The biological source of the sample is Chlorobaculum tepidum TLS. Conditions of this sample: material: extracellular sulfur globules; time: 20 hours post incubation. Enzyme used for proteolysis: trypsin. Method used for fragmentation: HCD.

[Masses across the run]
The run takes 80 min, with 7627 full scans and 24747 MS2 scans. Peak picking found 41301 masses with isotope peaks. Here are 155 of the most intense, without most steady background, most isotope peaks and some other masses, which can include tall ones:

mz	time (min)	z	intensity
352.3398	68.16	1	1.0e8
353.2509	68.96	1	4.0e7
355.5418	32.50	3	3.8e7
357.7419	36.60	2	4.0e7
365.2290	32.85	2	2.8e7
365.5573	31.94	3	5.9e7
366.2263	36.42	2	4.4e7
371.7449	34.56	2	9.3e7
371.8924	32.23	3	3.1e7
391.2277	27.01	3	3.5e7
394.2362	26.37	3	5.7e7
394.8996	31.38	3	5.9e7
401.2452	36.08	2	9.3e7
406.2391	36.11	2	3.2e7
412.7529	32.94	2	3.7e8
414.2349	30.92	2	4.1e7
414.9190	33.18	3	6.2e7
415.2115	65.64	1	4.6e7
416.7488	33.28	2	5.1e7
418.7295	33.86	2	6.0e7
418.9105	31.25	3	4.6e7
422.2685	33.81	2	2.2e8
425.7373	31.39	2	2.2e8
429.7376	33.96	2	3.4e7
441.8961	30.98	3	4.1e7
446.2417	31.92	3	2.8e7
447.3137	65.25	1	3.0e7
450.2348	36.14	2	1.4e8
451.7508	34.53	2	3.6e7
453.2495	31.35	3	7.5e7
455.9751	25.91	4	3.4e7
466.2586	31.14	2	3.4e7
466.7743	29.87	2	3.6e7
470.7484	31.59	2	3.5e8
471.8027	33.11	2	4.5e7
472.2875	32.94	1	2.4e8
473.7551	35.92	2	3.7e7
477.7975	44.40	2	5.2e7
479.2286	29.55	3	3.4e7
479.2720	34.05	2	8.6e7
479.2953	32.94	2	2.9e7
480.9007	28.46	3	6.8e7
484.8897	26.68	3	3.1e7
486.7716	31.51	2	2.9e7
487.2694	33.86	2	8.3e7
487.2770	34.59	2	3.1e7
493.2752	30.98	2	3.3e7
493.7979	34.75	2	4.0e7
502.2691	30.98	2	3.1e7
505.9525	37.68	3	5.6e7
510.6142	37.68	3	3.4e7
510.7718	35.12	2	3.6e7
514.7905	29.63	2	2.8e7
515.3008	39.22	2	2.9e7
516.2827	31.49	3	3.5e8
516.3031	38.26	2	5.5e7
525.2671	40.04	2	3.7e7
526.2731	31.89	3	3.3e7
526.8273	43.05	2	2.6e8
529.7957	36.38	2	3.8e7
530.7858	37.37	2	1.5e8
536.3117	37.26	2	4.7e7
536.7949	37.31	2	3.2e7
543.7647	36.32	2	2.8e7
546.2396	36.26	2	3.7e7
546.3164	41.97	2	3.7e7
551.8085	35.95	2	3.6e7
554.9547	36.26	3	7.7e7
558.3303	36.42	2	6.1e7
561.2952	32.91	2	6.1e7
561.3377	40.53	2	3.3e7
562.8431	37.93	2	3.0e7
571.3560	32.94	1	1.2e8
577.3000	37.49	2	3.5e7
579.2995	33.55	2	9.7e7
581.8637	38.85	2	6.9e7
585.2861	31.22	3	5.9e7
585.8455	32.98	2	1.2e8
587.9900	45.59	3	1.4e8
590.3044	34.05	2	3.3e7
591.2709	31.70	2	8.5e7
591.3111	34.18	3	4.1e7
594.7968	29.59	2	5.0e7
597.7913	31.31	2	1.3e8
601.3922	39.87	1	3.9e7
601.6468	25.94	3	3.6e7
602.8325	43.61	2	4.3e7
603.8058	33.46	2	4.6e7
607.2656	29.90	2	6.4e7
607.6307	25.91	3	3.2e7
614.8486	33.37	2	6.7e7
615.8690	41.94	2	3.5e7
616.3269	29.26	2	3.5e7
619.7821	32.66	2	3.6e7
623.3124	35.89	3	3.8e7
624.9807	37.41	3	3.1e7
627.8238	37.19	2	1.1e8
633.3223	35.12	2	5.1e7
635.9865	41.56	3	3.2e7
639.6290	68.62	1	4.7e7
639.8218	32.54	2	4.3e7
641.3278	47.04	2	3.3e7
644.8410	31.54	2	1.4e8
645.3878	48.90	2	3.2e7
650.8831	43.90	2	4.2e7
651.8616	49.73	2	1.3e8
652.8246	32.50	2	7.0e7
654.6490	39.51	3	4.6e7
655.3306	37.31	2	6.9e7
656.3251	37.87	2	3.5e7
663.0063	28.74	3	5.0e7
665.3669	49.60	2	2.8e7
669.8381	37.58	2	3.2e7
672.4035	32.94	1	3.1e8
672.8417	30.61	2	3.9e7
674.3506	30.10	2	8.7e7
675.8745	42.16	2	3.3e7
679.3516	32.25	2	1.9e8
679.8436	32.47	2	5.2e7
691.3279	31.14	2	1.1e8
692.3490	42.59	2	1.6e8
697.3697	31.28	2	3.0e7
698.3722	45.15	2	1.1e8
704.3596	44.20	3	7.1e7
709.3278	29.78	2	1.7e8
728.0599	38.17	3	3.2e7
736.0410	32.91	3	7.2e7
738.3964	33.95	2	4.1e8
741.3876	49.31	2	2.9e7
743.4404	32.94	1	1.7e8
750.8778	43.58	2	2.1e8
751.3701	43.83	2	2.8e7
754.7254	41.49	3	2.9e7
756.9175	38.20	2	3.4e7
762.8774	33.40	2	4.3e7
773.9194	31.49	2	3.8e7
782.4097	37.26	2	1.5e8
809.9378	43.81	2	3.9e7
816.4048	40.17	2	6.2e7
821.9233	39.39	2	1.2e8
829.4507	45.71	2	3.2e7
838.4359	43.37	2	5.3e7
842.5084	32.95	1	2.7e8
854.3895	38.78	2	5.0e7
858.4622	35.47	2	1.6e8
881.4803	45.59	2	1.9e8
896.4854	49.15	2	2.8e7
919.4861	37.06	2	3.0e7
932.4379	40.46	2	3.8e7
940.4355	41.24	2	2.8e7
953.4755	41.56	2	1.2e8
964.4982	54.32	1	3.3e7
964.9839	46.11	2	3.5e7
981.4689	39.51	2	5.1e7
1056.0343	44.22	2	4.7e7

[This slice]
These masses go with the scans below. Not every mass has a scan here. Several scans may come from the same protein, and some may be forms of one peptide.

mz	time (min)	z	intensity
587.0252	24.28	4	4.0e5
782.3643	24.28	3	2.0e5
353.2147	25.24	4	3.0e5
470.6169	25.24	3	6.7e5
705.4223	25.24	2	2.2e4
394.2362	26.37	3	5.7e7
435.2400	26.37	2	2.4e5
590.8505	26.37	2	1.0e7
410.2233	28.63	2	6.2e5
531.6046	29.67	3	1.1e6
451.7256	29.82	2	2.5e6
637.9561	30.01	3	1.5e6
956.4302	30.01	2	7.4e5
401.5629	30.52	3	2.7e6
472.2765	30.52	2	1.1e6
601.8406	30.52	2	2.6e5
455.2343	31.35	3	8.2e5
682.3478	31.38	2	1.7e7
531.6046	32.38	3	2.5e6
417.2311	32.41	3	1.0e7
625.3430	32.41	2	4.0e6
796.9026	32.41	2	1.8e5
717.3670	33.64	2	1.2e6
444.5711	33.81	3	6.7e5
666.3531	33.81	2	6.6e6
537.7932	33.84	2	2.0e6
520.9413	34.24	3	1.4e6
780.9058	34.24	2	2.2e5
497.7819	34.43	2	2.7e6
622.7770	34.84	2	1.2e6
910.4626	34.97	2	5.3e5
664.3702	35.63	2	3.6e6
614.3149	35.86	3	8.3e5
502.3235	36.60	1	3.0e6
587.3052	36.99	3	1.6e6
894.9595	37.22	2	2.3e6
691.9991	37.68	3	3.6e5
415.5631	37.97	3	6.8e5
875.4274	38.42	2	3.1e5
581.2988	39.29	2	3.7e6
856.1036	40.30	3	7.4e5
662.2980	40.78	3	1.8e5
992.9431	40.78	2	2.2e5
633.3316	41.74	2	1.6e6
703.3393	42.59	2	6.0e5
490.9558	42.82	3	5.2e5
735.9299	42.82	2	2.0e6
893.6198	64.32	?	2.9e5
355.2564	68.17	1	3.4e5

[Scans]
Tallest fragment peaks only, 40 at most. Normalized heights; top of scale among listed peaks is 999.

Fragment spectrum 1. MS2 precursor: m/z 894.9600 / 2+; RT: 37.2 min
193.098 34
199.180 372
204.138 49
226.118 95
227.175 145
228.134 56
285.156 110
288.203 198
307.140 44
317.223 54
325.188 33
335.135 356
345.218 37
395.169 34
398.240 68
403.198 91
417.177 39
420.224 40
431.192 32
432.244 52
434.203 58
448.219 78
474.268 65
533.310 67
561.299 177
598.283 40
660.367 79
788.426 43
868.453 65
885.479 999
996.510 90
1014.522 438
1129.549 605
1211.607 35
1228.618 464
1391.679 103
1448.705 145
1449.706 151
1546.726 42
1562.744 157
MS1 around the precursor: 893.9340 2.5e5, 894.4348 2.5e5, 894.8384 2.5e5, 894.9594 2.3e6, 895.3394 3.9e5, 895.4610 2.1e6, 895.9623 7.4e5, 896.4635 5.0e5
Labelled peaks: 199.180 [a2], 226.118 [int(PQ)], 227.175 [b2], 228.134 [int(IN)], 285.156 [int(ING)], 288.203 [y2], 325.188 [int(PQV)], 335.135 [int(NGY)], 398.240 [b4], 434.203 [int(NGYV)], 448.219 [int(INGY)], 474.268 [y4], 533.310 [a5], 561.299 [b5], 598.283 [int(PQVSGE)], 660.367 [b6], 788.426 [y7], 868.453 [y8-NH3], 885.479 [y8], 996.510 [y9-H2O], 1014.522 [y9], 1129.549 [b10], 1228.618 [b11], 1391.679 [y12], 1448.705 [y13], 1449.706 [y13 isotope], 1562.744 [y14]
Ranked matches:
1. IINGYVDEPQVSGEIR (prob. 0.99)

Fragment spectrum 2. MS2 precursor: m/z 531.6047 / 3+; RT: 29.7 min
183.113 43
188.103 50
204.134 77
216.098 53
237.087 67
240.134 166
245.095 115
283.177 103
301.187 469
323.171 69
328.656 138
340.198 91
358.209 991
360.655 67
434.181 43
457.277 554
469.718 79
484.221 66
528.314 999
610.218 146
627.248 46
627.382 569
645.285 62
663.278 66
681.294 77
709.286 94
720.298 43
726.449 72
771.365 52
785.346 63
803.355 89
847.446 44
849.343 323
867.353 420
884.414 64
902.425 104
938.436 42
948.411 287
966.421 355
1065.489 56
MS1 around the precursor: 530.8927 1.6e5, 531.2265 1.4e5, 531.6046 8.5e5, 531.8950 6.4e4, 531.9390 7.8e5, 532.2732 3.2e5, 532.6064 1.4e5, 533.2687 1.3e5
Labelled peaks: 204.134 [y2], 240.134 [b2-H2O], 283.177 [y3-H2O], 301.187 [y3], 340.198 [y4-H2O], 358.209 [y4], 360.655 [b6-H2O++], 434.181 [b7++], 457.277 [y5], 528.314 [y6], 610.218 [int(P[+15.9949]M[+15.9949]YGE)], 627.382 [y7], 663.278 [b5-H2O], 681.294 [b5], 709.286 [int(P[+15.9949]M[+15.9949]YGEV)], 720.298 [b6-H2O], 726.449 [y8], 803.355 [b7-CH4SO], 849.343 [b7-H2O], 867.353 [b7], 902.425 [b8-CH4SO], 948.411 [b8-H2O], 966.421 [b8], 1065.489 [b9]
Ranked matches:
1. EKP[+15.9949]M[+15.9949]YGEVVAVGPGK (prob. 0.65)

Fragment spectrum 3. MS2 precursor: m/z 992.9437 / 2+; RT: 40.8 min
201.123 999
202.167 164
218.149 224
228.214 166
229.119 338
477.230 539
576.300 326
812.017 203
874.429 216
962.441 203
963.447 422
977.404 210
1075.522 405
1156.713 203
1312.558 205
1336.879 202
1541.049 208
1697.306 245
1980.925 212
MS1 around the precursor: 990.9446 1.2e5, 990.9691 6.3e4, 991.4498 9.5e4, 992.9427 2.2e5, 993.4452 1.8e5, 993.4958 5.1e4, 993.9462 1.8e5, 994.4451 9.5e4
Labelled peaks: 201.123 [a2], 218.149 [y2], 229.119 [b2], 477.230 [y5], 576.300 [y6], 962.441 [y9], 1075.522 [y10]
Ranked matches:
1. DIADAM[+15.9949]NYIEEQVGSDAK (prob. 0.90)

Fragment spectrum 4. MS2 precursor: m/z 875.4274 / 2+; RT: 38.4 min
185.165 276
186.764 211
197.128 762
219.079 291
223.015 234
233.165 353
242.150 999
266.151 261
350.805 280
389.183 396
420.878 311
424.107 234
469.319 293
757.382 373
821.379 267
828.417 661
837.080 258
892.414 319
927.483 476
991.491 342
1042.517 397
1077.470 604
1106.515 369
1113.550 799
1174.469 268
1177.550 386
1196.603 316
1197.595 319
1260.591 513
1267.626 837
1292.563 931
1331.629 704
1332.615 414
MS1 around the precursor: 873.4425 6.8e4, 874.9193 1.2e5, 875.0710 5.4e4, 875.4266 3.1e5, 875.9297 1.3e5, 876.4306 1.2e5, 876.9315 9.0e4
Labelled peaks: 242.150 [b3], 757.382 [y6-CH4SO], 821.379 [y6], 828.417 [y7-CH4SO], 892.414 [y7], 927.483 [y8-CH4SO], 991.491 [y8], 1042.517 [y9-CH4SO], 1106.515 [y9], 1113.550 [y10-CH4SO], 1177.550 [y10], 1260.591 [y11-CH4SO], 1331.629 [y12-CH4SO]
Ranked matches:
1. AAVIAM[+15.9949]ADVAEEIM[+15.9949]QR (prob. 0.90)

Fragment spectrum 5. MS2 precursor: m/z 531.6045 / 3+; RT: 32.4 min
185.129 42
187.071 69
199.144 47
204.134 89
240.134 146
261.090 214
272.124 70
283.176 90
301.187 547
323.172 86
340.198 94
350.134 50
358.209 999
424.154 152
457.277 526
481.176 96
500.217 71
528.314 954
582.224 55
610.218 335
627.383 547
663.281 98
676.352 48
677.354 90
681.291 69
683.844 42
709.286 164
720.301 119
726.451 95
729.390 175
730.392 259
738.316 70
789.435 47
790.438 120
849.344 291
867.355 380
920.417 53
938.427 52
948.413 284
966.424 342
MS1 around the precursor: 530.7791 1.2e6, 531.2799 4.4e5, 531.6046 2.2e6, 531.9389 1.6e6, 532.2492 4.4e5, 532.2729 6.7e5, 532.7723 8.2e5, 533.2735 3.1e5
Labelled peaks: 187.071 [int(GE)], 199.144 [int(VV)], 204.134 [y2], 240.134 [b2-H2O], 261.090 [int(PM[+31.9898])], 283.176 [y3-H2O], 301.187 [y3], 340.198 [y4-H2O], 350.134 [int(YGE)], 358.209 [y4], 424.154 [int(PM[+31.9898]Y)], 457.277 [y5], 481.176 [int(PM[+31.9898]YG)], 500.217 [b4-H2O], 528.314 [y6], 610.218 [int(PM[+31.9898]YGE)], 627.383 [y7], 663.281 [b5-H2O], 681.291 [b5], 709.286 [int(PM[+31.9898]YGEV)], 720.301 [b6-H2O], 726.451 [y8], 738.316 [b6], 849.344 [b7-H2O], 867.355 [b7], 938.427 [a8], 948.413 [b8-H2O], 966.424 [b8]
Ranked matches:
1. EKPM[+31.9898]YGEVVAVGPGK (prob. 0.85)

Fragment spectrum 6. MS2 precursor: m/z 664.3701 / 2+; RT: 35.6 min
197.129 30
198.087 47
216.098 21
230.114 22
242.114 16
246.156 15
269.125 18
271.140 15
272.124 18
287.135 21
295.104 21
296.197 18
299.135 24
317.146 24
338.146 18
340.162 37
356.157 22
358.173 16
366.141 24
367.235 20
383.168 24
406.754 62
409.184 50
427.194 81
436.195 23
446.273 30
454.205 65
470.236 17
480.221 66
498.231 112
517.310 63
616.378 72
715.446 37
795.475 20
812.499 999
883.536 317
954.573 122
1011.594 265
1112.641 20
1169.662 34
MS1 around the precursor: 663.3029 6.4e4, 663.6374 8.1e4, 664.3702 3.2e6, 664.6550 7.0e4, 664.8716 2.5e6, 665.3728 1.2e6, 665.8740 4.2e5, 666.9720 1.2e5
Labelled peaks: 197.129 [int(PV)], 198.087 [b3-H2O], 216.098 [b3], 230.114 [int(TGA)], 246.156 [y2], 287.135 [int(GTGA)], 296.197 [int(PVV)], 299.135 [b4-H2O], 317.146 [b4], 356.157 [b5-H2O], 367.235 [int(APVV)], 406.754 [y8++], 427.194 [b6-H2O], 446.273 [y4], 498.231 [b7-H2O], 517.310 [y5], 616.378 [y6], 715.446 [y7], 795.475 [y8-NH3], 812.499 [y8], 883.536 [y9], 954.573 [y10], 1011.594 [y11], 1112.641 [y12], 1169.662 [y13]
Ranked matches:
1. GTGTGAAPVVASIAR (prob. 0.99)

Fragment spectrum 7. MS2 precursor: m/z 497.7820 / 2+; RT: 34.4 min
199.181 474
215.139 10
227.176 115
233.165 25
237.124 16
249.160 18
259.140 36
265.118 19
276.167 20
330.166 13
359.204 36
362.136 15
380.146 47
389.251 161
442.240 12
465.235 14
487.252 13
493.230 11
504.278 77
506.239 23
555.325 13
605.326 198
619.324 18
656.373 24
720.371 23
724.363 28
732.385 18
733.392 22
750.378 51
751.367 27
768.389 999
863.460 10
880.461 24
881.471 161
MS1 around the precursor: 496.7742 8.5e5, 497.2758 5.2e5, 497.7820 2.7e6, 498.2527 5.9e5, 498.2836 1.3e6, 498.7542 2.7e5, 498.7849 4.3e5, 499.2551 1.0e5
Labelled peaks: 199.181 [a2], 215.139 [int(IT)], 227.176 [b2], 237.124 [int(YT-CO)], 259.140 [y2-NH3], 265.118 [int(YT)], 276.167 [y2], 330.166 [int(TDI)], 362.136 [int(YTD-H2O)], 380.146 [int(YTD)], 389.251 [y3], 487.252 [y4-NH3], 493.230 [int(IYTD)], 504.278 [y4], 605.326 [y5], 750.378 [y6-H2O], 751.367 [y6-NH3], 768.389 [y6], 863.460 [y7-H2O], 881.471 [y7]
Ranked matches:
1. IIYTDITR (prob. 0.99)

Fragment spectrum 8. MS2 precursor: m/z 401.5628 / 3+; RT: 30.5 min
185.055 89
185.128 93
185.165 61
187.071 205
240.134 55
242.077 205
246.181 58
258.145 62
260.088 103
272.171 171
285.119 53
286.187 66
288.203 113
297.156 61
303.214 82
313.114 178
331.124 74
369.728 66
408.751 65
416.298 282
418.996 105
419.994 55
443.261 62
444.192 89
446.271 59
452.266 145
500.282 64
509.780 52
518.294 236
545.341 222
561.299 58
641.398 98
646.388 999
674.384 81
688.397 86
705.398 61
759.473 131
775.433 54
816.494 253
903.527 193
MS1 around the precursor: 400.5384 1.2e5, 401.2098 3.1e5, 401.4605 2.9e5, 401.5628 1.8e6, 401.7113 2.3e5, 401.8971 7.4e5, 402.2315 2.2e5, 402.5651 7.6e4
Labelled peaks: 185.128 [b2], 187.071 [int(AD)], 240.134 [int(SGI-H2O)], 242.077 [int(DSG-H2O)], 258.145 [int(SGI)], 260.088 [int(DSG)], 286.187 [y2-NH3], 303.214 [y2], 331.124 [int(ADSG)], 408.751 [y7++], 416.298 [y3], 443.261 [y8-H2O++], 452.266 [y8++], 500.282 [int(TELR)], 509.780 [y9++], 545.341 [y4], 646.388 [y5], 759.473 [y6], 816.494 [y7], 903.527 [y8]
Ranked matches:
1. IADSGITELRK (prob. 0.99)

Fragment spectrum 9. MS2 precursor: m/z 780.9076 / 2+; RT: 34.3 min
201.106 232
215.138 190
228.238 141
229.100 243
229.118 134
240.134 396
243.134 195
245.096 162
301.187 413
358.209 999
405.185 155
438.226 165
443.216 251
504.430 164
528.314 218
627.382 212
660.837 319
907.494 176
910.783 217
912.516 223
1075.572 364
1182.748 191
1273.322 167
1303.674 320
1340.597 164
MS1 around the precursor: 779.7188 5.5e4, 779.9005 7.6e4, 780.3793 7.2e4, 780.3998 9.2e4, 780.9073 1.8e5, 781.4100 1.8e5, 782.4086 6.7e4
Relative to scan 5, this peptide measures about 31.99 Da lighter. Shared peaks include scan 5's y3, y4, y6 and y7.
Labelled peaks: 201.106 [int(PM-CO)], 229.100 [int(PM)], 229.118 [int(EV)], 240.134 [b2-H2O], 301.187 [y3], 358.209 [y4], 528.314 [y6], 627.382 [y7], 912.516 [y10], 1075.572 [y11], 1303.674 [y13]
Ranked matches:
1. EKPMYGEVVAVGPGK (prob. 0.99)

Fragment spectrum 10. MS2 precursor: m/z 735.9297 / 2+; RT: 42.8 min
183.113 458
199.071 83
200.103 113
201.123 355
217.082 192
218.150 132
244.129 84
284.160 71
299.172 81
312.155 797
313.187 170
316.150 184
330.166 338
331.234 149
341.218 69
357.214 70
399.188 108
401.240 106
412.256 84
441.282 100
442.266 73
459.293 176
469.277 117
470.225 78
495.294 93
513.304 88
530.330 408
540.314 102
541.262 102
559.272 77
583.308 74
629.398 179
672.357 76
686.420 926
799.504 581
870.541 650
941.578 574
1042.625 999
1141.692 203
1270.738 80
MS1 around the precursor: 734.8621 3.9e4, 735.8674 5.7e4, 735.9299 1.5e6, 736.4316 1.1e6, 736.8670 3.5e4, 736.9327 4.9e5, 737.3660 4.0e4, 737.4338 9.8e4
Labelled peaks: 183.113 [b2-H2O], 199.071 [int(SE-H2O)], 200.103 [int(AQ)], 201.123 [b2], 217.082 [int(SE)], 218.150 [y2], 244.129 [int(TAA)], 299.172 [int(VAQ)], 312.155 [b3-H2O], 313.187 [int(AQL)], 316.150 [int(SEV)], 330.166 [b3], 331.234 [y3], 341.218 [int(AIGV)], 357.214 [int(TAAI)], 412.256 [int(VAQL)], 441.282 [y4-H2O], 442.266 [y4-NH3], 459.293 [y4], 513.304 [y5-NH3], 530.330 [y5], 583.308 [b6-H2O], 629.398 [y6], 672.357 [b7], 686.420 [y7], 799.504 [y8], 870.541 [y9], 941.578 [y10], 1042.625 [y11], 1141.692 [y12], 1270.738 [y13]
Ranked matches:
1. LSEVTAAIGVAQLAK (prob. 0.99)

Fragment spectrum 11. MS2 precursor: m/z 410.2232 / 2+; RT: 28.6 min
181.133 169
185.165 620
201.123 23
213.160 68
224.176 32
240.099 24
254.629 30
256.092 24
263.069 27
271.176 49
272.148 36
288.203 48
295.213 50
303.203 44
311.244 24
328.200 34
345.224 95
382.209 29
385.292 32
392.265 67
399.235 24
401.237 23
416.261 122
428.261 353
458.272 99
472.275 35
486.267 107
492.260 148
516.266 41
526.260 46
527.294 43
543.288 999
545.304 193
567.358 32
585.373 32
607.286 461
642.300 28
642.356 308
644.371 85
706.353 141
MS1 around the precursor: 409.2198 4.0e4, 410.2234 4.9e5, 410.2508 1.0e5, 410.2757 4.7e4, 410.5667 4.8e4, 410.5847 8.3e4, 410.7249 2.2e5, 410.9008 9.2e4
Labelled peaks: 185.165 [a2], 213.160 [b2], 271.176 [y2-NH3], 288.203 [y2], 328.200 [y3-NH3], 345.224 [y3], 428.261 [y4-CH4SO], 492.260 [y4], 543.288 [y5-CH4SO], 607.286 [y5], 642.356 [y6-CH4SO], 706.353 [y6]
Ranked matches:
1. LVDM[+15.9949]GLR (prob. 0.99)

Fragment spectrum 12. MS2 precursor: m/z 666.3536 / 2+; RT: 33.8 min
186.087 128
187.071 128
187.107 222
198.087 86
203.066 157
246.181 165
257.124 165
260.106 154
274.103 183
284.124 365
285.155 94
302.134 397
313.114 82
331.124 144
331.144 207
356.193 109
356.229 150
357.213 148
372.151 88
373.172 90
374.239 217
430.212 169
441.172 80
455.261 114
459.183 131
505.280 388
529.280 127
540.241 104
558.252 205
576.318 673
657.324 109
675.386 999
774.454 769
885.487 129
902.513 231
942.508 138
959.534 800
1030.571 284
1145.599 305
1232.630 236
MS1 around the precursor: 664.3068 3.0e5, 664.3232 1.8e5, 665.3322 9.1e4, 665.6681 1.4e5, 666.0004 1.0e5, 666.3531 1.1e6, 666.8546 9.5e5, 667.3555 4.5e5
Labelled peaks: 186.087 [int(GQ)], 187.071 [int(DA)], 187.107 [b2], 203.066 [int(SD)], 246.181 [y2], 257.124 [int(AGQ)], 260.106 [int(MQ)], 274.103 [int(SDA)], 284.124 [b3-H2O], 285.155 [int(GQV)], 302.134 [b3], 331.124 [int(SDAG)], 331.144 [int(AMQ)], 356.193 [int(AGQV)], 356.229 [y3-H2O], 357.213 [y3-NH3], 372.151 [int(DAGQ)], 373.172 [b4], 374.239 [y3], 430.212 [int(VAMQ)], 505.280 [y4], 540.241 [b6-H2O], 558.252 [b6], 576.318 [y5], 657.324 [b7], 675.386 [y6], 774.454 [y7], 885.487 [y8-NH3], 902.513 [y8], 942.508 [y9-NH3], 959.534 [y9], 1030.571 [y10], 1145.599 [y11], 1232.630 [y12]
Ranked matches:
1. VSDAGQVVAMQVK (prob. 0.99)

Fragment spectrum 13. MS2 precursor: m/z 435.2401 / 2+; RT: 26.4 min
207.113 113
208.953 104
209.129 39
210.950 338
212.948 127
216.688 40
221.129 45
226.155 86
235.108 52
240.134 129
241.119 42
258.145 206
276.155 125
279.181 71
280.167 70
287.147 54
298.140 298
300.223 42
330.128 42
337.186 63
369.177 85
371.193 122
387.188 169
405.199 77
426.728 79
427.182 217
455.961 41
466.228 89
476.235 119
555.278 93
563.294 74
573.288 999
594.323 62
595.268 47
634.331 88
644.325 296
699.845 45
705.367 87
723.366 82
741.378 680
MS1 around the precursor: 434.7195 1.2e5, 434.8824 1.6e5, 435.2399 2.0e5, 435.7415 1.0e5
Labelled peaks: 209.129 [b2-NH3], 226.155 [b2], 240.134 [int(APA)], 258.145 [y2-H2O], 276.155 [y2], 279.181 [b3-H2O], 280.167 [b3-NH3], 287.147 [y5++], 298.140 [int(PAE)], 330.128 [int(AEE)], 337.186 [int(PAPA)], 369.177 [int(APAE)], 371.193 [y7++], 387.188 [y3-H2O], 405.199 [y3], 426.728 [parent-NH3++], 427.182 [int(PAEE)], 466.228 [int(PAPAE)], 476.235 [y4], 555.278 [y5-H2O], 573.288 [y5], 594.323 [b6], 595.268 [int(PAPAEE)], 644.325 [y6], 723.366 [b7], 741.378 [y7]
Ranked matches:
1. KPAPAEEK (prob. 0.99)

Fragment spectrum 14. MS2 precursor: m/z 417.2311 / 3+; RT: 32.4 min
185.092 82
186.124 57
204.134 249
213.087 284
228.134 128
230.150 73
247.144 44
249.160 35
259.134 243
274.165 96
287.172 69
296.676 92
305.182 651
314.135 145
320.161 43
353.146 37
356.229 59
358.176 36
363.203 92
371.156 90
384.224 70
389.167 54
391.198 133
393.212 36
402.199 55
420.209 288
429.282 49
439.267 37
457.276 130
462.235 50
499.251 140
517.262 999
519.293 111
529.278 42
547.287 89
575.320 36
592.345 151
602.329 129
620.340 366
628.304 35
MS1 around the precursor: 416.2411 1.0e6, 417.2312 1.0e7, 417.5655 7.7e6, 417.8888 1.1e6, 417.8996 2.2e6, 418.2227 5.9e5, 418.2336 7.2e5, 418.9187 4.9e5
Labelled peaks: 185.092 [int(PD-CO)], 186.124 [y2-H2O], 204.134 [y2], 213.087 [int(PD)], 228.134 [int(GGL)], 230.150 [b2], 259.134 [y5++], 287.172 [b3], 305.182 [y3], 314.135 [int(PDT)], 356.229 [int(KGGL)], 371.156 [int(PDTG)], 391.198 [int(GGLY)], 402.199 [y4-H2O], 420.209 [y4], 429.282 [a5], 439.267 [b5-H2O], 457.276 [b5], 499.251 [y5-H2O], 517.262 [y5], 592.345 [a6], 602.329 [b6-H2O], 620.340 [b6]
Ranked matches:
1. TKGGLYIPDTGK (prob. 0.99)

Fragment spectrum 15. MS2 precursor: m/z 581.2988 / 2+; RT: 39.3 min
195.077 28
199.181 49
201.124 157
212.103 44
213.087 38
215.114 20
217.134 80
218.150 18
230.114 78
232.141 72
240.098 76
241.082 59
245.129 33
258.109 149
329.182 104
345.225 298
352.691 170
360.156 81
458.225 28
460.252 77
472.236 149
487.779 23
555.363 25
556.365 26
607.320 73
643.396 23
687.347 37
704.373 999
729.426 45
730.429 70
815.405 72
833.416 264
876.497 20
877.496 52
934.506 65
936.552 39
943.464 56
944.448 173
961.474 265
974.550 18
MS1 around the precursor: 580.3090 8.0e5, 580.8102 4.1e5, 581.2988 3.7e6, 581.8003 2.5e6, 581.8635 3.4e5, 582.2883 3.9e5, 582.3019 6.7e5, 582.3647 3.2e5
Labelled peaks: 201.124 [b2], 215.114 [y2-NH3], 217.134 [int(PF-CO)], 230.114 [int(QE-CO)], 232.141 [y2], 240.098 [int(QE-H2O)], 245.129 [int(PF)], 258.109 [int(QE)], 329.182 [b3], 345.225 [y3], 352.691 [y6++], 360.156 [int(PFD)], 458.225 [b4], 460.252 [y4], 472.236 [y8-H2O++], 607.320 [y5], 687.347 [y6-NH3], 704.373 [y6], 815.405 [y7-H2O], 833.416 [y7], 943.464 [y8-H2O], 944.448 [y8-NH3], 961.474 [y8]
Ranked matches:
1. SIQEPFDIGR (prob. 0.99)

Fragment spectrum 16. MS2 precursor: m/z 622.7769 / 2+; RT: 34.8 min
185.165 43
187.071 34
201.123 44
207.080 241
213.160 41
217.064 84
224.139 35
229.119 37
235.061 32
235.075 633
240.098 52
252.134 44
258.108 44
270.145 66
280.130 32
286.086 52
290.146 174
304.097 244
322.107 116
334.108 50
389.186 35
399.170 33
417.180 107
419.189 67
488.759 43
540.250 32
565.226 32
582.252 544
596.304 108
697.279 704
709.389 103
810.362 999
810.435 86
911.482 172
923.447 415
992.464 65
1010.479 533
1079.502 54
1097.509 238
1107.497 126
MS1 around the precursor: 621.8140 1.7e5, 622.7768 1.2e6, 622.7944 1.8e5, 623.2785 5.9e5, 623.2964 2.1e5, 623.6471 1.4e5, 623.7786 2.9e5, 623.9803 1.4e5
Labelled peaks: 201.123 [int(SI)], 207.080 [a2], 217.064 [b2-H2O], 229.119 [int(LD)], 235.075 [b2], 258.108 [b3-CH4SO], 290.146 [y2], 304.097 [b3-H2O], 322.107 [b3], 417.180 [b4-H2O], 419.189 [y3], 540.250 [y9-H2O++], 565.226 [y4-NH3], 582.252 [y4], 697.279 [y5], 810.362 [y6], 923.447 [y7], 992.464 [y8-H2O], 1010.479 [y8], 1079.502 [y9-H2O], 1097.509 [y9]
Ranked matches:
1. M[+15.9949]SSILDYEDR (prob. 0.99)

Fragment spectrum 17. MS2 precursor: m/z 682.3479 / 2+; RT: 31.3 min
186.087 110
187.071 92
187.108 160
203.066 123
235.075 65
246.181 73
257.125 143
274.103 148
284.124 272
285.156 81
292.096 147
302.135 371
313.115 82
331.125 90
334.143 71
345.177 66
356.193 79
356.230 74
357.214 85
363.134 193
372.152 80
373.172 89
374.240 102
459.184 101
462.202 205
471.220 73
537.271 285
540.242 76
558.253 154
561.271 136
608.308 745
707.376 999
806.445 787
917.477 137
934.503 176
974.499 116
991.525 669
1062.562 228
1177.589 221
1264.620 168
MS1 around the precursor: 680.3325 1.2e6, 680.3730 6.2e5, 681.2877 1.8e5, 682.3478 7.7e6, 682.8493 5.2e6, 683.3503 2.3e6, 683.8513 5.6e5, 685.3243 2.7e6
Compared with scan 12, the neutral mass is about 31.99 Da heavier. Shared peaks include scan 12's b2, b3, b4, b6, y2 and y3. Moved by the same mass: that scan's y4 to 537.271, y5 to 608.308, y6 to 707.376, y7 to 806.445, y8 to 934.503.
Labelled peaks: 186.087 [int(GQ)], 187.071 [int(DA)], 187.108 [b2], 203.066 [int(SD)], 235.075 [int(AM[+31.9898])], 246.181 [y2], 257.125 [int(AGQ)], 274.103 [int(SDA)], 284.124 [b3-H2O], 285.156 [int(GQV)], 292.096 [int(M[+31.9898]Q)], 302.135 [b3], 331.125 [int(SDAG)], 334.143 [int(VAM[+31.9898])], 345.177 [a4], 356.193 [int(AGQV)], 356.230 [y3-H2O], 357.214 [y3-NH3], 363.134 [int(AM[+31.9898]Q)], 372.152 [int(DAGQ)], 373.172 [b4], 374.240 [y3], 462.202 [int(VAM[+31.9898]Q)], 537.271 [y4], 540.242 [b6-H2O], 558.253 [b6], 608.308 [y5], 707.376 [y6], 806.445 [y7], 917.477 [y8-NH3], 934.503 [y8], 974.499 [y9-NH3], 991.525 [y9], 1062.562 [y10], 1177.589 [y11], 1264.620 [y12]
Ranked matches:
1. VSDAGQVVAM[+31.9898]QVK (prob. 0.90)

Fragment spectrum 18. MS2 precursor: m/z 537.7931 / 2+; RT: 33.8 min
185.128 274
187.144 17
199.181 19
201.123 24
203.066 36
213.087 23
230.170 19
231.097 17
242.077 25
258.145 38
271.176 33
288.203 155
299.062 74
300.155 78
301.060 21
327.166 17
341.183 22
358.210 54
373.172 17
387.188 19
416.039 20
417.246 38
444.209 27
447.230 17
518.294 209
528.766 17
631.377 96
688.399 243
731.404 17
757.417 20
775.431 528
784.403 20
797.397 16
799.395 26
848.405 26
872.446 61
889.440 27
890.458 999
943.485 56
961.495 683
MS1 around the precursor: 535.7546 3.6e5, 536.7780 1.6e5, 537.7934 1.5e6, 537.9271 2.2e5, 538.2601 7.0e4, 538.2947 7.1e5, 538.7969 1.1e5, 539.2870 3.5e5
Relative to scan 8, this peptide measures about 128.09 Da lighter. Shared peaks include that scan's b2. Shifted by that mass: scan 8's y3 to 288.203 (y2 here), y4 to 417.246 (y3 here), y5 to 518.294 (y4 here), y6 to 631.377 (y5 here), y7 to 688.399 (y6 here).
Labelled peaks: 185.128 [b2], 203.066 [int(DS)], 213.087 [int(TE-H2O)], 231.097 [int(TE)], 258.145 [int(SGI)], 271.176 [y2-NH3], 288.203 [y2], 300.155 [b3], 373.172 [int(DSGI)], 387.188 [b4], 417.246 [y3], 444.209 [b5], 518.294 [y4], 631.377 [y5], 688.399 [y6], 757.417 [y7-H2O], 775.431 [y7], 872.446 [y8-H2O], 890.458 [y8], 943.485 [y9-H2O], 961.495 [y9]
Ranked matches:
1. IADSGITELR (prob. 0.99)

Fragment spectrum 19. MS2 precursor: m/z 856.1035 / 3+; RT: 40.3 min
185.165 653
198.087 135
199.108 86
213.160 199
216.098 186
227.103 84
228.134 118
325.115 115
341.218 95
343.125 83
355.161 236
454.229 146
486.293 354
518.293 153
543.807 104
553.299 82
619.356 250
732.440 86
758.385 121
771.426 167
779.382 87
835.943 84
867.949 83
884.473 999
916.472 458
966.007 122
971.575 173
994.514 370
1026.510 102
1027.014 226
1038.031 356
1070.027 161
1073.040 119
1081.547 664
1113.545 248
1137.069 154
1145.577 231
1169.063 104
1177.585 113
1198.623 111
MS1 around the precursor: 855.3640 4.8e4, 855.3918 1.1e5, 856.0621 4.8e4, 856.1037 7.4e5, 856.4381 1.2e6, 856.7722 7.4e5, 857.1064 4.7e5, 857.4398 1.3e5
Labelled peaks: 185.165 [a2], 213.160 [b2], 341.218 [b3], 355.161 [int(PEQ)], 454.229 [int(PEQV)], 486.293 [y8-CH4SO++], 518.293 [y8++], 553.299 [int(PEQVV)], 619.356 [y5], 732.440 [y6], 835.943 [y14-CH4SO++], 867.949 [y14++], 884.473 [y15-CH4SO++], 916.472 [y15++], 971.575 [y8-CH4SO], 994.514 [y17-CH4SO++], 1026.510 [y17++], 1027.014 [y17++ isotope], 1038.031 [y18-CH4SO++], 1070.027 [y18++], 1081.547 [y19-CH4SO++], 1113.545 [y19++], 1145.577 [y20-CH4SO++], 1169.063 [y20-NH3++], 1177.585 [y20++]
Ranked matches:
1. LVQSSGYPEQVVEDM[+15.9949]RIPAYIR (prob. 0.90)

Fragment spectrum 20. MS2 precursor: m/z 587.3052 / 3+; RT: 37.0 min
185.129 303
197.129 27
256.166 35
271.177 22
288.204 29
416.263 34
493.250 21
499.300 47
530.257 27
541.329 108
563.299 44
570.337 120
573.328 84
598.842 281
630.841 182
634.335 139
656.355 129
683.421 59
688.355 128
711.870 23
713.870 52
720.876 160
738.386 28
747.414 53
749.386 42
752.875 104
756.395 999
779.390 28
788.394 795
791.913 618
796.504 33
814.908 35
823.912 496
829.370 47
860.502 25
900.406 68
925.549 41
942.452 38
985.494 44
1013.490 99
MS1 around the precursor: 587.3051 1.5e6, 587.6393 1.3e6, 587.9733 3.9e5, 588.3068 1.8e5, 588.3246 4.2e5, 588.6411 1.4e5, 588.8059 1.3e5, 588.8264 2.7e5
Labelled peaks: 185.129 [b2], 256.166 [b3], 271.177 [y2-NH3], 288.204 [y2], 416.263 [y3], 499.300 [y4-CH4SO], 541.329 [y9-CH4SO++], 563.299 [y4], 570.337 [y5-CH4SO], 573.328 [y9++], 598.842 [y10-CH4SO++], 630.841 [y10++], 634.335 [y5], 656.355 [y11-CH4SO++], 683.421 [y6-CH4SO], 688.355 [y11++], 720.876 [y12-CH4SO++], 747.414 [y6], 752.875 [y12++], 756.395 [y13-CH4SO++], 779.390 [y13-H2O++], 788.394 [y13++], 791.913 [y14-CH4SO++], 796.504 [y7-CH4SO], 814.908 [y14-H2O++], 823.912 [y14++], 860.502 [y7], 900.406 [b8], 925.549 [y8-CH4SO], 985.494 [a9], 1013.490 [b9]
Ranked matches:
1. LAAEDDRELIAM[+15.9949]QLR (prob. 0.99)

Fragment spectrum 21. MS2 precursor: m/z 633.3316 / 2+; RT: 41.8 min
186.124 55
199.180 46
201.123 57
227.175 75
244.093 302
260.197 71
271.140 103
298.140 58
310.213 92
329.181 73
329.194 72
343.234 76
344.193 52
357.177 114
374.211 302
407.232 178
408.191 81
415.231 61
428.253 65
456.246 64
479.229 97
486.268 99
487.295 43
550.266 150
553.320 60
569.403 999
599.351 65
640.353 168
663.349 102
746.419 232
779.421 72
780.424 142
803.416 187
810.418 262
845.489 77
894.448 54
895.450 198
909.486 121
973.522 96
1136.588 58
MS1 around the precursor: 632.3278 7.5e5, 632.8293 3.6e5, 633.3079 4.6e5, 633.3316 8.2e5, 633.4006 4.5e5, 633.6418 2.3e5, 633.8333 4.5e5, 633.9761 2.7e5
Labelled peaks: 186.124 [y2-H2O], 244.093 [b3], 329.181 [a4], 344.193 [y4-CH4SO], 357.177 [b4], 408.191 [y4], 415.231 [y5-CH4SO], 428.253 [a5], 456.246 [b5], 479.229 [y5], 486.268 [y6-CH4SO], 550.266 [y6], 599.351 [y7-CH4SO], 663.349 [y7], 746.419 [y8-CH4SO], 810.418 [y8], 845.489 [y9-CH4SO], 909.486 [y9]
Ranked matches:
1. GADLVFIAAGM[+15.9949]GK (prob. 0.99)

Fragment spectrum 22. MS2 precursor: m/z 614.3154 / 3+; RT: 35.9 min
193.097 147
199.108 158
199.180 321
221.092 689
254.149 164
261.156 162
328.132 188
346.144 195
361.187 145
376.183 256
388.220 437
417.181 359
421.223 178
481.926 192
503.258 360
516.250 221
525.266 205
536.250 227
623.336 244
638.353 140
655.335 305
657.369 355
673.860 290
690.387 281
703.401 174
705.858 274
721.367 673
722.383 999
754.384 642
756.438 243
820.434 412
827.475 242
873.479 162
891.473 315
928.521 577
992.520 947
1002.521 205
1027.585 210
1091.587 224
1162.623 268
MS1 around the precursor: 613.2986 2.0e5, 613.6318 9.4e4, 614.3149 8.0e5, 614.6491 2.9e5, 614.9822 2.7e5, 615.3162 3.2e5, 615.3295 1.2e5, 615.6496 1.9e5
Labelled peaks: 193.097 [a2], 199.108 [int(PT)], 221.092 [b2], 328.132 [int(PTM[+15.9949]-H2O)], 346.144 [int(PTM[+15.9949])], 361.187 [y6++], 417.181 [int(PTM[+15.9949]A)], 421.223 [y3], 503.258 [y14+++], 516.250 [int(PTM[+15.9949]AV)], 536.250 [y4], 623.336 [y12-CH4SO++], 655.335 [y12++], 657.369 [y6-CH4SO], 673.860 [y13-CH4SO++], 705.858 [y13++], 721.367 [y6], 722.383 [y14-CH4SO++], 754.384 [y14++], 756.438 [y7-CH4SO], 820.434 [y7], 827.475 [y8-CH4SO], 891.473 [y8], 928.521 [y9-CH4SO], 992.520 [y9], 1027.585 [y10-CH4SO], 1091.587 [y10], 1162.623 [y11]
Ranked matches:
1. YGIPTM[+15.9949]AVTAVGKDM[+15.9949]VR (prob. 0.99)

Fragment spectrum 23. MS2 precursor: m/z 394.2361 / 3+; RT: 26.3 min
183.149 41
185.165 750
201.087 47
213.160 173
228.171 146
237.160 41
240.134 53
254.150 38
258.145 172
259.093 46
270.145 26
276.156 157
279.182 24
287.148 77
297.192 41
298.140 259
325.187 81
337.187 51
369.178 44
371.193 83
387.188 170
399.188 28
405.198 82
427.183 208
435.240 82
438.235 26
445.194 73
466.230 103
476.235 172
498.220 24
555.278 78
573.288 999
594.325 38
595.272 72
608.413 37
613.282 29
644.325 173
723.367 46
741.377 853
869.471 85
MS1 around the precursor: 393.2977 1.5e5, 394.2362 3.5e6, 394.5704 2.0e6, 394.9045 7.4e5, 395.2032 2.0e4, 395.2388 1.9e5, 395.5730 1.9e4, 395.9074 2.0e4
Relative to scan 13, the neutral mass is about 311.22 Da heavier. The two peak together, so the shorter may have broken off the longer in the ion source. The peaks in common include scan 13's y2, y3, y4, y5, y5++, y6, y7 and y7++.
Labelled peaks: 185.165 [a2], 201.087 [int(AE)], 213.160 [b2], 228.171 [int(VK)], 240.134 [int(APA)], 258.145 [y2-H2O], 259.093 [int(EE)], 276.156 [y2], 287.148 [y5++], 297.192 [int(KPA)], 298.140 [int(PAE)], 337.187 [int(PAPA)], 369.178 [int(APAE)], 371.193 [y7++], 387.188 [y3-H2O], 405.198 [y3], 427.183 [int(PAEE)], 435.240 [y8++], 466.230 [int(PAPAE)], 476.235 [y4], 555.278 [y5-H2O], 573.288 [y5], 595.272 [int(PAPAEE)], 608.413 [b6], 644.325 [y6], 723.367 [y7-H2O], 741.377 [y7], 869.471 [y8]
Ranked matches:
1. VIVKPAPAEEK (prob. 0.99)

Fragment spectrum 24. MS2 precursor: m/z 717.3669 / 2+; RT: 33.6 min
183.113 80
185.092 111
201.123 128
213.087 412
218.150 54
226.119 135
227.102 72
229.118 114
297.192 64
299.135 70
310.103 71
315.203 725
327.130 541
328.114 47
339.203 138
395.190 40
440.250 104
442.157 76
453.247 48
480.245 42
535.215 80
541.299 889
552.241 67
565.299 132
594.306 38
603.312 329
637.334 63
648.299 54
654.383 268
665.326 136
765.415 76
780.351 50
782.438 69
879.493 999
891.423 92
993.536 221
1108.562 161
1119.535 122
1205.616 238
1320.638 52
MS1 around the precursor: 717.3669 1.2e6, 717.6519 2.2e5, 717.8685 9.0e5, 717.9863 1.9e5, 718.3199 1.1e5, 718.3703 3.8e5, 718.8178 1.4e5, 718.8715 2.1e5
Labelled peaks: 185.092 [int(DP-CO)], 201.123 [a2], 213.087 [int(DP)], 218.150 [y2], 226.119 [int(PQ)], 227.102 [int(PE)], 229.118 [b2], 297.192 [y3-H2O], 315.203 [y3], 327.130 [int(PDN)], 328.114 [int(DPD)], 339.203 [int(PQL)], 395.190 [int(PEPA)], 440.250 [y8++], 442.157 [int(DPDN)], 453.247 [int(NPQL)], 541.299 [y5], 552.241 [int(PDNPQ)], 565.299 [int(PQLPE)], 594.306 [y11-H2O++], 603.312 [y11++], 654.383 [y6], 665.326 [int(PDNPQL)], 765.415 [y7-NH3], 780.351 [b7], 782.438 [y7], 879.493 [y8], 993.536 [y9], 1108.562 [y10], 1119.535 [b10], 1205.616 [y11], 1320.638 [y12]
Ranked matches:
1. IDPDNPQLPEPAK (prob. 0.99)

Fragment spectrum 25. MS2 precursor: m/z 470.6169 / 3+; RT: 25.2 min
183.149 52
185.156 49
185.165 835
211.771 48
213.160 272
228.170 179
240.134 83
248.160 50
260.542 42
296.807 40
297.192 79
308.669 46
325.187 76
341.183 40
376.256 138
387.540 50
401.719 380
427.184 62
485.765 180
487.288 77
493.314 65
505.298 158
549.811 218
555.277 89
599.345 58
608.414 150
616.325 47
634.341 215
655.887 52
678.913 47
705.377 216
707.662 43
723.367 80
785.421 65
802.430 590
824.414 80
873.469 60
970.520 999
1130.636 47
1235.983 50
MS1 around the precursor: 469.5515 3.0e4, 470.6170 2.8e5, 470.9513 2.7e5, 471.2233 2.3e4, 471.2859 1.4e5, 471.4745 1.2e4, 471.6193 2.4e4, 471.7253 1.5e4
Compared with scan 23, this peptide measures about 229.14 Da heavier. Recurring here: scan 23's b2 and b6. Moved by the same mass, divided by the ion's charge: that scan's y2 to 505.298 (y4 here), y3 to 634.341 (y5 here), y4 to 705.377 (y6 here), y5 to 802.430 (y7 here), y5++ to 401.719 (y7++ here).
Labelled peaks: 185.165 [a2], 213.160 [b2], 228.170 [int(VK)], 240.134 [int(APA)], 248.160 [y2], 297.192 [int(KPA)], 308.669 [y5-H2O++], 376.256 [y3], 401.719 [y7++], 427.184 [int(PAEE)], 485.765 [y9++], 487.288 [y4-H2O], 505.298 [y4], 549.811 [y10++], 555.277 [int(PAEEK)], 599.345 [y11++], 608.414 [b6], 616.325 [y5-H2O], 634.341 [y5], 655.887 [y12++], 705.377 [y6], 802.430 [y7], 873.469 [y8], 970.520 [y9]
Ranked matches:
1. VIVKPAPAEEKTK (prob. 0.99)

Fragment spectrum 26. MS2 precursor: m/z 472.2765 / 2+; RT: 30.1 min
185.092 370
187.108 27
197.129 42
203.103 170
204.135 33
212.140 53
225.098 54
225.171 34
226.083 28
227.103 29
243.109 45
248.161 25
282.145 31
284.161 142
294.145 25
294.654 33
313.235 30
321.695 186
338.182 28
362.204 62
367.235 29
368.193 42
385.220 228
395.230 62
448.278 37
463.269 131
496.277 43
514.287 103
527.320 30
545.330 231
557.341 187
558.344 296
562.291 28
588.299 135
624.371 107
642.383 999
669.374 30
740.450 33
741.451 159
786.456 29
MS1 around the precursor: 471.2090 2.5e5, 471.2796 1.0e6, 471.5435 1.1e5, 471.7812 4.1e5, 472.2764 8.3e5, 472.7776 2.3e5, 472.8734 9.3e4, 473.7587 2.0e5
Labelled peaks: 185.092 [b2-H2O], 197.129 [int(VP)], 203.103 [b2], 248.161 [y2], 282.145 [int(PPS)], 284.161 [b3-H2O], 321.695 [y6++], 395.230 [int(TVPP)], 448.278 [y4], 463.269 [parent-H2O++], 496.277 [b5], 527.320 [y5-H2O], 545.330 [y5], 624.371 [y6-H2O], 642.383 [y6], 741.451 [y7]
Ranked matches:
1. TTVPPSLTK (prob. 0.99)

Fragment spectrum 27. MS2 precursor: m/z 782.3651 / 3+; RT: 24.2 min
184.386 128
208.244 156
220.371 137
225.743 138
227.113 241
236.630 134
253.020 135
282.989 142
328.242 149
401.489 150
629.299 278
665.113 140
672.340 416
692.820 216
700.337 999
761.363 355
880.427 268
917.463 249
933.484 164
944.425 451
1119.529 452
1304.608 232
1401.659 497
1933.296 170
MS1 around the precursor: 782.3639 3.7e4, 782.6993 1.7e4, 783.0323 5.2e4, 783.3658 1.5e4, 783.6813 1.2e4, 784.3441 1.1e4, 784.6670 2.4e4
Labelled peaks: 227.113 [b2-NH3], 629.299 [b7], 672.340 [a8], 692.820 [y12-NH3++], 700.337 [b8], 880.427 [b10-CH4SO], 917.463 [y7], 944.425 [b10], 1119.529 [y9], 1304.608 [y11], 1401.659 [y12]
Ranked matches:
1. SRPSGGSAPM[+15.9949]PGQSDEDEQIRK (prob. 0.90)

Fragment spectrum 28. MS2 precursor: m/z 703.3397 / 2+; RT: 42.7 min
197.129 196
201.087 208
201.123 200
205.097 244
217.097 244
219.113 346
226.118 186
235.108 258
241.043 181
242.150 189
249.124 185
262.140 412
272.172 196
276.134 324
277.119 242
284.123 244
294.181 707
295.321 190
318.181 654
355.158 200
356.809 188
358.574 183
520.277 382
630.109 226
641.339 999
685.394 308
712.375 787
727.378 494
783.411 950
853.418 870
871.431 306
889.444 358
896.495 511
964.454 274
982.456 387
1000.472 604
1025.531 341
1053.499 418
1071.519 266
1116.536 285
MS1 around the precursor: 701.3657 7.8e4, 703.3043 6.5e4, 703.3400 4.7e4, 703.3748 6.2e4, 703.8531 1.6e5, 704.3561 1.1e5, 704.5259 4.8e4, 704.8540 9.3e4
Labelled peaks: nothing assigned
Ranked matches: not identified
Some peaks fit a peptide that may have been co-isolated: FSFELAAPTGNPR (2+, m/z 703.86): 235.108 [b2], 272.172 [y2], 641.339 [y6], 712.375 [y7], 783.411 [y8], 896.495 [y9], 1025.531 [y10]

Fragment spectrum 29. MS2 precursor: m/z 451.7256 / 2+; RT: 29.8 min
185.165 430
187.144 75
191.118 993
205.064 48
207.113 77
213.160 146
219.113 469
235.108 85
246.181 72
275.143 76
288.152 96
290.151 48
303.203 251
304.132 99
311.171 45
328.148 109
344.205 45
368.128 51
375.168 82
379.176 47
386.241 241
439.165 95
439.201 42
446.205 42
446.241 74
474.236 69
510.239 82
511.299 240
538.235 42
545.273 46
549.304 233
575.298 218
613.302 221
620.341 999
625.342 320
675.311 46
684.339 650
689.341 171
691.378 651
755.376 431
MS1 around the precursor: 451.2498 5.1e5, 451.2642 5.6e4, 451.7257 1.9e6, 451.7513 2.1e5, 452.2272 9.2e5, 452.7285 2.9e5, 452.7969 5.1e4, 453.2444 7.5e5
Labelled peaks: 191.118 [a2], 219.113 [b2], 246.181 [y2], 290.151 [b3], 303.203 [y3], 304.132 [int(M[+15.9949]GV)], 368.128 [int(YM[+15.9949]G)], 386.241 [y4-CH4SO], 439.165 [int(AYM[+15.9949]G)], 549.304 [y5-CH4SO], 613.302 [y5], 620.341 [y6-CH4SO], 684.339 [y6], 691.378 [y7-CH4SO], 755.376 [y7]
Ranked matches:
1. FAAYM[+15.9949]GVK (prob. 0.99)

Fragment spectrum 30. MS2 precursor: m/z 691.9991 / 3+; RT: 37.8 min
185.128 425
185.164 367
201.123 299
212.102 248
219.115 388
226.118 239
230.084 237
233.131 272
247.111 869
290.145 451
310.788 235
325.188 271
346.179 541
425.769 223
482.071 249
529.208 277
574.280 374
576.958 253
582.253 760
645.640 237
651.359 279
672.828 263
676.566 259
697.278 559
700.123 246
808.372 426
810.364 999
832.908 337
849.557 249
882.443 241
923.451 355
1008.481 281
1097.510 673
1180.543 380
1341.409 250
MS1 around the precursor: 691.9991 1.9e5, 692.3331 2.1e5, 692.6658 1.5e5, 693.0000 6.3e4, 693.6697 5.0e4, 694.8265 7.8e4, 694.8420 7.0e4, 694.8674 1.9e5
Compared with scan 16, the neutral mass is about 829.44 Da heavier. Recurring here: that scan's y2, y4, y5, y6, y7 and y9.
Labelled peaks: 201.123 [int(SI)], 219.115 [a2], 247.111 [b2], 290.145 [y2], 346.179 [b3], 582.253 [y4], 697.278 [y5], 808.372 [y14++], 810.364 [y6], 923.451 [y7], 1097.510 [y9], 1180.543 [y10-CH4SO]
Ranked matches:
1. VM[+15.9949]VIGADKM[+15.9949]SSILDYEDR (prob. 0.99)

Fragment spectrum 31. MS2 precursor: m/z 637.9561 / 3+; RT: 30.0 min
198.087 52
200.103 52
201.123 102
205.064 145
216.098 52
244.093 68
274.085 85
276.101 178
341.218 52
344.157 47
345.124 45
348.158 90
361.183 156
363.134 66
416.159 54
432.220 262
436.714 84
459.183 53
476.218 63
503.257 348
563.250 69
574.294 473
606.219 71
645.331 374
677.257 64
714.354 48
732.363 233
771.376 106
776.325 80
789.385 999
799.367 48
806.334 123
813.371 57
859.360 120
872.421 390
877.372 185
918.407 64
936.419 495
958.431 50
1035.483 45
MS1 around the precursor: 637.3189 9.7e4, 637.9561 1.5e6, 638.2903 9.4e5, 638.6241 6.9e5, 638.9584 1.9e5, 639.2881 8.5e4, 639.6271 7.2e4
Labelled peaks: 198.087 [int(QS-H2O)], 200.103 [int(AAG)], 201.123 [b2], 205.064 [int(M[+15.9949]G)], 216.098 [int(QS)], 244.093 [int(AGD)], 276.101 [int(M[+15.9949]Q)], 344.157 [y3-NH3], 345.124 [int(M[+15.9949]QS-H2O)], 348.158 [b3], 361.183 [y3], 363.134 [int(M[+15.9949]QS)], 432.220 [y4], 476.218 [b4], 503.257 [y5], 563.250 [b5], 574.294 [y6], 645.331 [y7], 714.354 [y8-H2O], 732.363 [y8], 771.376 [y9-H2O], 789.385 [y9], 806.334 [b8], 813.371 [b9-CH4SO], 859.360 [b9-H2O], 872.421 [y10-CH4SO], 877.372 [b9], 918.407 [y10-H2O], 936.419 [y10], 958.431 [b10-H2O], 1035.483 [y11]
Ranked matches:
1. SIM[+15.9949]QSAGDAVM[+15.9949]GSAAAAGER (prob. 0.99)

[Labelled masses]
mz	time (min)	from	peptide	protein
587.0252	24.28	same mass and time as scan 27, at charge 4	SRPSGGSAPM[+15.9949]PGQSDEDEQIRK	ftsZ
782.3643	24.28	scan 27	SRPSGGSAPM[+15.9949]PGQSDEDEQIRK	ftsZ
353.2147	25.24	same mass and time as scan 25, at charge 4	VIVKPAPAEEKTK	groES
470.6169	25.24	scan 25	VIVKPAPAEEKTK	groES
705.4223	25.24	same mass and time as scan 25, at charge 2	VIVKPAPAEEKTK	groES
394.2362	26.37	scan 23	VIVKPAPAEEK	groES
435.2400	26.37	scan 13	KPAPAEEK	groES
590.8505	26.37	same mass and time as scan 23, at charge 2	VIVKPAPAEEK	groES
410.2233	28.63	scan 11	LVDM[+15.9949]GLR	Uncharacterized protein (Q8KBL3)
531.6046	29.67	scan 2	EKP[+15.9949]M[+15.9949]YGEVVAVGPGK (uncertain)	groES, if the peptide is right
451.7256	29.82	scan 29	FAAYM[+15.9949]GVK	DegT/DnrJ/EryC1/StrS family protein (Q8KDA3)
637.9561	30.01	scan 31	SIM[+15.9949]QSAGDAVM[+15.9949]GSAAAAGER	ftsZ
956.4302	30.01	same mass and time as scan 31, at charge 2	SIM[+15.9949]QSAGDAVM[+15.9949]GSAAAAGER	ftsZ
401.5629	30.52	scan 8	IADSGITELRK	ftsZ
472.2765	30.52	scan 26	TTVPPSLTK	Uncharacterized protein (Q8KBL3)
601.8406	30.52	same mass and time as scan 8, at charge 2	IADSGITELRK	ftsZ
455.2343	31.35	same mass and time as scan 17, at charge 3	VSDAGQVVAM[+31.9898]QVK	groES
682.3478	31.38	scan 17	VSDAGQVVAM[+31.9898]QVK	groES
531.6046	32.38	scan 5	EKPM[+31.9898]YGEVVAVGPGK	groES
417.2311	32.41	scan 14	TKGGLYIPDTGK	groES
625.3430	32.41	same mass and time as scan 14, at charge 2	TKGGLYIPDTGK	groES
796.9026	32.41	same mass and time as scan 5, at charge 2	EKPM[+31.9898]YGEVVAVGPGK	groES
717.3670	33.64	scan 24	IDPDNPQLPEPAK	nnrE
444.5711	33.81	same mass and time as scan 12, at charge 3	VSDAGQVVAMQVK	groES
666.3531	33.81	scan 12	VSDAGQVVAMQVK	groES
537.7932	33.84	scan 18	IADSGITELR	ftsZ
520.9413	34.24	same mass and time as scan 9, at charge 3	EKPMYGEVVAVGPGK	groES
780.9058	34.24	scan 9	EKPMYGEVVAVGPGK	groES
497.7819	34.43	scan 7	IIYTDITR	hisA
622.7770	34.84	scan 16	M[+15.9949]SSILDYEDR	fabH
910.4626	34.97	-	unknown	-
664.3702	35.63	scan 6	GTGTGAAPVVASIAR	ftsZ
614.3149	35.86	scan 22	YGIPTM[+15.9949]AVTAVGKDM[+15.9949]VR	Uncharacterized protein (Q8KBL3)
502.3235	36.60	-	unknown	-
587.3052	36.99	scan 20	LAAEDDRELIAM[+15.9949]QLR	ftsZ
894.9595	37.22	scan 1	IINGYVDEPQVSGEIR	ftsZ
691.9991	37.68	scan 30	VM[+15.9949]VIGADKM[+15.9949]SSILDYEDR	fabH
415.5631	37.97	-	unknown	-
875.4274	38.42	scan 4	AAVIAM[+15.9949]ADVAEEIM[+15.9949]QR	fabH
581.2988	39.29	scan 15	SIQEPFDIGR	ftsZ
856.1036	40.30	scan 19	LVQSSGYPEQVVEDM[+15.9949]RIPAYIR	ftsZ
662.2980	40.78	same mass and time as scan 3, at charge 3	DIADAM[+15.9949]NYIEEQVGSDAK	ftsZ
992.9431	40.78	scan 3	DIADAM[+15.9949]NYIEEQVGSDAK	ftsZ
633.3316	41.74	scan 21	GADLVFIAAGM[+15.9949]GK	ftsZ
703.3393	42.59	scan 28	unknown	-
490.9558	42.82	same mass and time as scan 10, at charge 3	LSEVTAAIGVAQLAK	DegT/DnrJ/EryC1/StrS family protein (Q8KDA3)
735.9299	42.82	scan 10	LSEVTAAIGVAQLAK	DegT/DnrJ/EryC1/StrS family protein (Q8KDA3)
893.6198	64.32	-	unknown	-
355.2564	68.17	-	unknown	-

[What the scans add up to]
- Scans 1, 3, 6, 8, 15, 18, 19, 20, 21, 27 and 31: 11 peptides of Cell division protein FtsZ (ftsZ, Q8KGD8). These scans cover residues 86-128, 152-162, 222-241, 279-312, 354-375, 379-388 and 395-416 of its 434 residues.
- Scans 4, 16 and 30: 3 peptides of Beta-ketoacyl-[acyl-carrier-protein] synthase III (fabH, Q8KAP2). These scans cover residues 135-152 and 226-241 of its 329 residues.
- Scans 5, 9, 12, 13, 14, 17, 23 and 25: 6 peptides of Co-chaperonin GroES (groES, Q8KF03). These scans cover residues 10-60 of its 95 residues. Scan 2 may belong here too.
- Scans 10 and 29: 2 peptides of DegT/DnrJ/EryC1/StrS family protein (CT1151, Q8KDA3). These scans cover residues 43-50 and 233-247 of its 385 residues.
- Scans 11, 22 and 26: 3 peptides of Uncharacterized protein (CT1773, Q8KBL3). These scans cover residues 94-102 and 159-182 of its 293 residues.